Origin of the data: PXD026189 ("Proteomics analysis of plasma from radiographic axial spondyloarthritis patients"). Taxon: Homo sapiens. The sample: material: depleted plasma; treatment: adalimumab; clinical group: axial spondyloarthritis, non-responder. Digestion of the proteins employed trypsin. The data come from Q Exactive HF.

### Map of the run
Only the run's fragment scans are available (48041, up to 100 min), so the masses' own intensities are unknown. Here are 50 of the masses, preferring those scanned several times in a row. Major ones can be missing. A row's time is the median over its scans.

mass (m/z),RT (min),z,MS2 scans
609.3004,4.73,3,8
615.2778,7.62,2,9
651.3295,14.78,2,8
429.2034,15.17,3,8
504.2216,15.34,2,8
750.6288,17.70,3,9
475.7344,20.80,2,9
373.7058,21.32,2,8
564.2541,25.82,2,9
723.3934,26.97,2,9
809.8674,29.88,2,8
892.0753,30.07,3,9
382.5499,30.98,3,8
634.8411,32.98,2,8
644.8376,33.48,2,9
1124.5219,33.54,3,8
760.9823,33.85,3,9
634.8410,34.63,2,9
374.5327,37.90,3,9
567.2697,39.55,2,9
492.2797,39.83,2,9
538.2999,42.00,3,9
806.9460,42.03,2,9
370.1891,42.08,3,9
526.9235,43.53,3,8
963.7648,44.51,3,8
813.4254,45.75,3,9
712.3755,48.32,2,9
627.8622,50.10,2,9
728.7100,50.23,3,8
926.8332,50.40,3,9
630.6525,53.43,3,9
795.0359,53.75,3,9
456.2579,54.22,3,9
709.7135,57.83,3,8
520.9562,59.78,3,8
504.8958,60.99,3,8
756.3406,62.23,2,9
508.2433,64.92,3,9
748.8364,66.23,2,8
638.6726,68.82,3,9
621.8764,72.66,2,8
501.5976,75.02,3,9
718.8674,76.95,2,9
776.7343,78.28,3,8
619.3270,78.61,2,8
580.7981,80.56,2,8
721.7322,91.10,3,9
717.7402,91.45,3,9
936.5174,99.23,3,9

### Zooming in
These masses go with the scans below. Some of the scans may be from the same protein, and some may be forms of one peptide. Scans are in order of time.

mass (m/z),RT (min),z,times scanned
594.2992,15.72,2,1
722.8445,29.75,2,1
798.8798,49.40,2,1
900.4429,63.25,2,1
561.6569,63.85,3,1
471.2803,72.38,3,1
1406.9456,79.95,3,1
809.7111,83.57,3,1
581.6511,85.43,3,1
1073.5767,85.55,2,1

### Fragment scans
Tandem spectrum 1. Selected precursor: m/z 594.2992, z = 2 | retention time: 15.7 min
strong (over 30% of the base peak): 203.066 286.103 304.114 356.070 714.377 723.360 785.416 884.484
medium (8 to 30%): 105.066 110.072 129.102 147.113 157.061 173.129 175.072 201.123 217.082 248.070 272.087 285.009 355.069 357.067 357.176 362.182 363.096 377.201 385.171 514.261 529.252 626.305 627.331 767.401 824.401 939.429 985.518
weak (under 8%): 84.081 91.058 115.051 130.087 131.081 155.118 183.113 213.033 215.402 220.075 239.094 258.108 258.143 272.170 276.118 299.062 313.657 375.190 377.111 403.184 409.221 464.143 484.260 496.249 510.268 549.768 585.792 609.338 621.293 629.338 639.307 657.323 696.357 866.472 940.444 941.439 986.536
Peak assignments: 147.113 -> y1 | 377.201 -> y3 | 514.261 -> y4 | 714.377 -> y6 | 785.416 -> y7 | 884.484 -> y8 | 203.066 -> b2 | 304.114 -> b3 | 403.184 -> b4 | 129.102 -> y1-H2O | 130.087 -> y1-NH3 | 258.143 -> y2-H2O | 496.249 -> y4-H2O | 609.338 -> y5-H2O | 767.401 -> y7-H2O | 866.472 -> y8-H2O | 484.260 -> y9-H2O++ | 286.103 -> b3-H2O | 385.171 -> b4-H2O | 175.072 -> a2 | 276.118 -> a3 | 375.190 -> a4 | 173.129 -> internal TV-CO | 183.113 -> internal TV-H2O | 201.123 -> internal TV | 217.082 -> internal N[Deamidated]T | 409.221 -> internal ASLH | 84.081 -> Imm-K-NH3 | 110.072 -> Imm-H
Peptide: SN[Deamidated]TVASLHTEK
Est. probability: 98%
Next best: nothing close

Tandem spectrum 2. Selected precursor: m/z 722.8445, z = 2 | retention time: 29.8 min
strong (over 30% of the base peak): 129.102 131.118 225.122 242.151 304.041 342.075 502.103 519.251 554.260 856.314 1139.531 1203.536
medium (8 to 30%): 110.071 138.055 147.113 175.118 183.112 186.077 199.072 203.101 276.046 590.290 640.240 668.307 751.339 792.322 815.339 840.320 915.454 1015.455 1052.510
Peak assignments: 147.113 -> y1 | 554.260 -> y4 | 668.307 -> y5 | 815.339 -> y6 | 1015.455 -> y8 | 1203.536 -> y10 | 242.151 -> b2 | 129.102 -> y1-H2O | 751.339 -> y6-CH4SO | 1052.510 -> y9-CH4SO | 1139.531 -> y10-CH4SO | 225.122 -> b2-NH3
Peptide: LQSTTVM[Oxidation]NPYM[Oxidation]K
Est. probability: 99%
Next best: nothing close

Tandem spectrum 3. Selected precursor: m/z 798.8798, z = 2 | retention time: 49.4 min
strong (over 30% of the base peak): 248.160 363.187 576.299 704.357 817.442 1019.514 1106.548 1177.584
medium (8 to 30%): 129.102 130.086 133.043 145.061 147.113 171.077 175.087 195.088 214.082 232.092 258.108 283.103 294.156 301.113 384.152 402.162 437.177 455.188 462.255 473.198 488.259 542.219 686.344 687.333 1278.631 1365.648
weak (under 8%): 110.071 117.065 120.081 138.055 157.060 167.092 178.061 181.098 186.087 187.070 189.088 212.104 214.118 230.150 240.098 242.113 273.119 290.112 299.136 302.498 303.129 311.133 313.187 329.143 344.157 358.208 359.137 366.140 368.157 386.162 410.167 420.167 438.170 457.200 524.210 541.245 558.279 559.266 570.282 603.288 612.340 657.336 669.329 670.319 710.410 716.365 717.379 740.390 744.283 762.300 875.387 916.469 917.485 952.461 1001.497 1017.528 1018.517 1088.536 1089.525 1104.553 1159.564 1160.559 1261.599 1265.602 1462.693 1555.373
Peak assignments: 147.113 -> y1 | 248.160 -> y2 | 363.187 -> y3 | 462.255 -> y4 | 576.299 -> y5 | 704.357 -> y6 | 817.442 -> y7 | 1019.514 -> y8 | 1106.548 -> y9 | 1177.584 -> y10 | 1278.631 -> y11 | 145.061 -> b2 | 232.092 -> b3 | 129.102 -> y1-H2O | 130.086 -> y1-NH3 | 230.150 -> y2-H2O | 559.266 -> y5-NH3 | 686.344 -> y6-H2O | 687.333 -> y6-NH3 | 1001.497 -> y8-H2O | 1088.536 -> y9-H2O | 1089.525 -> y9-NH3 | 1159.564 -> y10-H2O | 1160.559 -> y10-NH3 | 1261.599 -> y11-NH3 | 214.082 -> b3-H2O | 301.113 -> b4-H2O | 402.162 -> b5-H2O | 473.198 -> b6-H2O | 762.300 -> b8-H2O | 875.387 -> b9-H2O | 117.065 -> a2 | 171.077 -> internal ST-H2O | 189.088 -> internal ST | 214.118 -> internal NV | 290.112 -> internal SW[Oxidation] | 329.143 -> internal NVD
Peptide: SGSSTASW[Oxidation]IQNVDTK
Est. probability: 90%
Next best: nothing close

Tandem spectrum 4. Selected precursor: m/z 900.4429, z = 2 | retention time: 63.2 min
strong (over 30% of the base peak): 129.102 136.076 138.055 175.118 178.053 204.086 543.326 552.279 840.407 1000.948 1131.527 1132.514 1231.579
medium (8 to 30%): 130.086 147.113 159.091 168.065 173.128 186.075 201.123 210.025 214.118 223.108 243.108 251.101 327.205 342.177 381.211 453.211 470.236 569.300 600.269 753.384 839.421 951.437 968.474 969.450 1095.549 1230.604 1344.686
Peak assignments: 147.113 -> y1 | 381.211 -> y3 | 753.384 -> y7 | 840.407 -> y8 | 969.450 -> y9 | 1132.514 -> y10 | 1231.579 -> y11 | 214.118 -> b2 | 342.177 -> b3 | 569.300 -> b5 | 129.102 -> y1-H2O | 130.086 -> y1-NH3 | 951.437 -> y9-H2O | 552.279 -> b5-NH3 | 173.128 -> internal SL-CO | 201.123 -> internal SL | 243.108 -> internal NQ | 470.236 -> internal NQNL | 136.076 -> Imm-Y
Peptide: VNQNLVYESGSLN[Deamidated]FSK
Est. probability: 90%
Next best: nothing close

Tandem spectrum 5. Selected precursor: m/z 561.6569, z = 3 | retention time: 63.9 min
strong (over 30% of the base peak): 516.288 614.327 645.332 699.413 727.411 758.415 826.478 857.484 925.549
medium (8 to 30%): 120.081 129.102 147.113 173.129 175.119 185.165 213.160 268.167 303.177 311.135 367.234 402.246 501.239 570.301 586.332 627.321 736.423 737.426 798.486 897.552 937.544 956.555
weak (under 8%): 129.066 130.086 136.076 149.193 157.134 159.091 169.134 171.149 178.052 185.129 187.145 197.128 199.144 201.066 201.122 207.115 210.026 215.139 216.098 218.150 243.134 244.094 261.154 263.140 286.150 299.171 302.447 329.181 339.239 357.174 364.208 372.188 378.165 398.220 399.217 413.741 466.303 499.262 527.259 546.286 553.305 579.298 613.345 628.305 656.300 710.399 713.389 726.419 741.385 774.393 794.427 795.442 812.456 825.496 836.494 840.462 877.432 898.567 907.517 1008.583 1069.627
Peak assignments: 175.119 -> y1 | 303.177 -> y2 | 402.246 -> y3 | 516.288 -> y4 | 645.332 -> y5 | 758.415 -> y6 | 857.484 -> y7 | 956.555 -> y8 | 1069.627 -> y9 | 501.239 -> b4 | 614.327 -> b5 | 727.411 -> b6 | 364.208 -> b6++ | 826.478 -> b7 | 413.741 -> b7++ | 925.549 -> b8 | 286.150 -> y2-NH3 | 499.262 -> y4-NH3 | 627.321 -> y5-H2O | 628.305 -> y5-NH3 | 741.385 -> y6-NH3 | 840.462 -> y7-NH3 | 586.332 -> a5 | 699.413 -> a6 | 798.486 -> a7 | 897.552 -> a8 | 171.149 -> internal VV-CO | 185.165 -> internal IV-CO | 187.145 -> internal TI-CO | 197.128 -> internal TI-H2O | 199.144 -> internal VV | 213.160 -> internal IV | 215.139 -> internal TI | 216.098 -> internal EN-CO | 243.134 -> internal LE | 244.094 -> internal EN | 357.174 -> internal LEN
Peptide: N[Deamidated]RQTIIVVLENVQR
Est. probability: 55%
Next best: NRQ[Deamidated]TIIVVLENVQR (40%)

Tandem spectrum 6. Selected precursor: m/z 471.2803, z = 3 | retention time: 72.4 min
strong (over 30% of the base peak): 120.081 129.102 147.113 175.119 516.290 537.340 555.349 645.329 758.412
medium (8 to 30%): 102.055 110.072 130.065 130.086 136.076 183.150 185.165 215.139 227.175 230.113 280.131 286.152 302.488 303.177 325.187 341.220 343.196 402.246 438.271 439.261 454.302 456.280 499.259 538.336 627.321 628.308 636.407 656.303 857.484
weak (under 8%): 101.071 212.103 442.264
Peak assignments: 175.119 -> y1 | 303.177 -> y2 | 402.246 -> y3 | 516.290 -> y4 | 645.329 -> y5 | 758.412 -> y6 | 857.484 -> y7 | 230.113 -> b2 | 343.196 -> b3 | 456.280 -> b4 | 555.349 -> b5 | 286.152 -> y2-NH3 | 499.259 -> y4-NH3 | 627.321 -> y5-H2O | 628.308 -> y5-NH3 | 212.103 -> b2-H2O | 325.187 -> b3-H2O | 438.271 -> b4-H2O | 537.340 -> b5-H2O | 636.407 -> b6-H2O | 101.071 -> a1 | 215.139 -> internal TI | 227.175 -> internal II | 102.055 -> Imm-E
Peptide: QTIIVVLENVQR
Est. probability: 99%
Next best: nothing close

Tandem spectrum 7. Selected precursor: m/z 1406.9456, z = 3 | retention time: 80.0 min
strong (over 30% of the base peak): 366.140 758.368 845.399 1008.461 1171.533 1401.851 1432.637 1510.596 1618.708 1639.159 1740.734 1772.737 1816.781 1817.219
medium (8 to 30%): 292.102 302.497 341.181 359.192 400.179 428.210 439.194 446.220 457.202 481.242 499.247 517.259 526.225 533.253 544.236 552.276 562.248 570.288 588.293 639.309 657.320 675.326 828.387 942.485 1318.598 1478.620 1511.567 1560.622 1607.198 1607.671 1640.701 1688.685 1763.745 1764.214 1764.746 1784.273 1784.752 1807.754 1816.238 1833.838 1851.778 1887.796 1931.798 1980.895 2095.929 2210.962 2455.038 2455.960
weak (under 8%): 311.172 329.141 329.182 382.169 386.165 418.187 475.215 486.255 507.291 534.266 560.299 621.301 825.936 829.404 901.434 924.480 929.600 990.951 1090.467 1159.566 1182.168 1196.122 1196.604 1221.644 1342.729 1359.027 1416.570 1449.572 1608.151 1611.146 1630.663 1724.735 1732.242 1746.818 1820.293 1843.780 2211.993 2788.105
Peak assignments: 533.253 -> y5 | 758.368 -> y7 | 845.399 -> y8 | 1008.461 -> y9 | 1171.533 -> y10 | 1318.598 -> y11 | 1432.637 -> y12 | 1618.708 -> y13 | 1746.818 -> y14 | 1833.838 -> y15 | 1980.895 -> y16 | 990.951 -> y16++ | 2095.929 -> y17 | 2210.962 -> y18 | 2455.038 -> y20 | 1359.027 -> y22++ | 1416.570 -> y23++ | 1510.596 -> y25++ | 1639.159 -> y28++ | 1688.685 -> y29++ | 1772.737 -> y31++ | 1816.238 -> y32++ | 1851.778 -> y33++ | 359.192 -> b4 | 446.220 -> b5 | 517.259 -> b6 | 588.293 -> b7 | 675.326 -> b8 | 942.485 -> b11 | 1764.746 -> b19 | 1843.780 -> b34++ | 828.387 -> y8-NH3 | 1816.781 -> y15-NH3 | 1630.663 -> y28-NH3++ | 1740.734 -> y31-CH4SO++ | 1763.745 -> y31-H2O++ | 1764.214 -> y31-NH3++ | 1807.754 -> y32-NH3++ | 341.181 -> b4-H2O | 428.210 -> b5-H2O | 499.247 -> b6-H2O | 570.288 -> b7-H2O | 657.320 -> b8-H2O | 924.480 -> b11-H2O | 560.299 -> a7 | 329.182 -> internal AVGT | 400.179 -> internal SPQS
Peptide: GISTSAASPAVGTVGMDM[Oxidation]DEDDDFSKWNFYYSPQSSPDK
Est. probability: 80%
Next best: GISTSAASPAVGTVGM[Oxidation]DMDEDDDFSKWNFYYSPQSSPDK (15%)

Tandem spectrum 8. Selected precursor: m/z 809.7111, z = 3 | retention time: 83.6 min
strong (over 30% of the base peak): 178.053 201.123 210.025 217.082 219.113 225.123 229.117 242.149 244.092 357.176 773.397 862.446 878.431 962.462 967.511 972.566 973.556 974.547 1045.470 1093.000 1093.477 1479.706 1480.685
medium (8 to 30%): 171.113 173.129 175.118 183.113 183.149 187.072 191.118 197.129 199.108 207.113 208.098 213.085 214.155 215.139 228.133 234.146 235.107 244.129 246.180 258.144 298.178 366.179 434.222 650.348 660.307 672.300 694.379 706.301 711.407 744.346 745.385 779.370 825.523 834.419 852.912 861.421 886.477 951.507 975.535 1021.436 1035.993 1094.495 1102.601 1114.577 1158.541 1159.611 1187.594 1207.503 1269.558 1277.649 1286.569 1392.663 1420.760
Peak assignments: 234.146 -> y2 | 434.222 -> y4 | 694.379 -> y6 | 951.507 -> y8 | 1114.577 -> y9 | 1277.649 -> y10 | 1392.663 -> y11 | 1479.706 -> y12 | 861.421 -> y14++ | 962.462 -> y16++ | 1035.993 -> y17++ | 1093.477 -> y18++ | 242.149 -> b2 | 357.176 -> b3 | 706.301 -> b6 | 852.912 -> y14-NH3++ | 225.123 -> b2-NH3 | 214.155 -> a2
Peptide: LQDFSDQ[Deamidated]LSDYYEKFIAESK
Est. probability: 90%
Next best: nothing close

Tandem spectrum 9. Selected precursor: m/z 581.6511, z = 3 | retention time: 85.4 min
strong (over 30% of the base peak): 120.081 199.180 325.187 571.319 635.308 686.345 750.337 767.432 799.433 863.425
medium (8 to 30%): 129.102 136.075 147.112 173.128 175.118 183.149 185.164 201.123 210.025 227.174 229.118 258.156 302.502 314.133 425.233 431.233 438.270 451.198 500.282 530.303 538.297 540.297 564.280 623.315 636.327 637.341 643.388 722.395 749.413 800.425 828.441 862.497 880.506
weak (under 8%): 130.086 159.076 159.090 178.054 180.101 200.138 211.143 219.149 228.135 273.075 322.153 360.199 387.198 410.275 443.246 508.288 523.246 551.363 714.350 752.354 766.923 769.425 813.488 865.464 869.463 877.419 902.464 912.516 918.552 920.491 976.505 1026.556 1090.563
Peak assignments: 175.118 -> y1 | 322.153 -> y2 | 451.198 -> y3 | 564.280 -> y4 | 635.308 -> y5 | 750.337 -> y6 | 863.425 -> y7 | 976.505 -> y8 | 1090.563 -> y9 | 227.174 -> b2 | 443.246 -> b4 | 540.297 -> b5 | 767.432 -> b7 | 880.506 -> b8 | 258.156 -> y2-CH4SO | 387.198 -> y3-CH4SO | 500.282 -> y4-CH4SO | 571.319 -> y5-CH4SO | 686.345 -> y6-CH4SO | 799.433 -> y7-CH4SO | 912.516 -> y8-CH4SO | 1026.556 -> y9-CH4SO | 425.233 -> b4-H2O | 749.413 -> b7-H2O | 862.497 -> b8-H2O | 199.180 -> a2 | 314.133 -> internal SEP | 325.187 -> internal PIN | 438.270 -> internal PINI
Peptide: LLSEPINIIDALEM[Oxidation]R
Est. probability: 99%
Next best: nothing close

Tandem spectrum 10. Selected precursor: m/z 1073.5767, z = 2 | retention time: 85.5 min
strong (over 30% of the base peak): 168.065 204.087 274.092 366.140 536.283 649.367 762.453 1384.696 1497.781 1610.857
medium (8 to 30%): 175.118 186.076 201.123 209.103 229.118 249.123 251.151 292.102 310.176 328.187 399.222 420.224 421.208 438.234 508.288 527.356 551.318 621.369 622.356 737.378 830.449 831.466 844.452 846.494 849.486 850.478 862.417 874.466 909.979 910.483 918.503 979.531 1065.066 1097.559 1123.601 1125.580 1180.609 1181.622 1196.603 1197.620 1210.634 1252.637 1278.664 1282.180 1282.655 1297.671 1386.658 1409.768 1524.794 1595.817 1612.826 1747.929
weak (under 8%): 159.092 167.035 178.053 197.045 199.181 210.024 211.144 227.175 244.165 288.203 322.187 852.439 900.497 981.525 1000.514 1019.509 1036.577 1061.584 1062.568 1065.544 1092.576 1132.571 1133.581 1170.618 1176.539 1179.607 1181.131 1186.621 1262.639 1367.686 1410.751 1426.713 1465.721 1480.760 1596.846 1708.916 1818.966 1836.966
Peak assignments: 310.176 -> y2 | 438.234 -> y3 | 551.318 -> y4 | 622.356 -> y5 | 737.378 -> y6 | 850.478 -> y7 | 1036.577 -> y9 | 1123.601 -> y10 | 1210.634 -> y11 | 1297.671 -> y12 | 1384.696 -> y13 | 1497.781 -> y14 | 1610.857 -> y15 | 1747.929 -> y16 | 874.466 -> y16++ | 1818.966 -> y17 | 909.979 -> y17++ | 229.118 -> b2 | 328.187 -> b3 | 399.222 -> b4 | 536.283 -> b5 | 649.367 -> b6 | 762.453 -> b7 | 849.486 -> b8 | 1197.620 -> b12 | 1409.768 -> b14 | 1524.794 -> b15 | 1595.817 -> b16 | 1708.916 -> b17 | 1836.966 -> b18 | 1000.514 -> b19++ | 420.224 -> y3-H2O | 421.208 -> y3-NH3 | 1367.686 -> y13-NH3 | 1480.760 -> y14-NH3 | 831.466 -> b8-H2O | 918.503 -> b9-H2O | 1092.576 -> b11-H2O | 1179.607 -> b12-H2O | 1278.664 -> b13-H2O | 910.483 -> b18-NH3++ | 201.123 -> a2 | 508.288 -> a5 | 621.369 -> a6 | 1065.066 -> p-NH3++ | 199.181 -> internal LL-CO | 209.103 -> internal AH | 227.175 -> internal LL | 251.151 -> internal HL | 322.187 -> internal AHL | 1180.609 -> b12-H2O M+1 | 1181.622 -> b12-H2O M+2
Peptide: DIVAHLLSSSSSVIDALQYK
Est. probability: 99%
Next best: nothing close

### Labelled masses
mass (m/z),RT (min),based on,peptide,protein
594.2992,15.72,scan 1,SN[Deamidated]TVASLHTEK,APOB
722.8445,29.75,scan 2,LQSTTVM[Oxidation]NPYM[Oxidation]K,APOB
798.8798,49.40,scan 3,SGSSTASW[Oxidation]IQNVDTK,APOB
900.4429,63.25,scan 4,VNQNLVYESGSLN[Deamidated]FSK,APOB
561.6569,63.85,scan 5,N[Deamidated]RQTIIVVLENVQR (site uncertain),APOB
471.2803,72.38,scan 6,QTIIVVLENVQR,APOB
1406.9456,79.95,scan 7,GISTSAASPAVGTVGMDM[Oxidation]DEDDDFSKWNFYYSPQSSPDK (site uncertain),APOB
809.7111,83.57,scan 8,LQDFSDQ[Deamidated]LSDYYEKFIAESK,APOB
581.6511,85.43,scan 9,LLSEPINIIDALEM[Oxidation]R,APOB
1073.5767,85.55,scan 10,DIVAHLLSSSSSVIDALQYK,APOB

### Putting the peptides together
- Scans 1, 2, 3, 4, 5, 6, 7, 8, 9 and 10: 10 peptides of Apolipoprotein B-100 (APOB, P04114). These scans cover residues 2029-2043, 2084-2097, 2241-2255, 2854-2864, 2970-2985, 3361-3380, 3996-4034, 4499-4518 and 4542-4553 of its 4563 residues.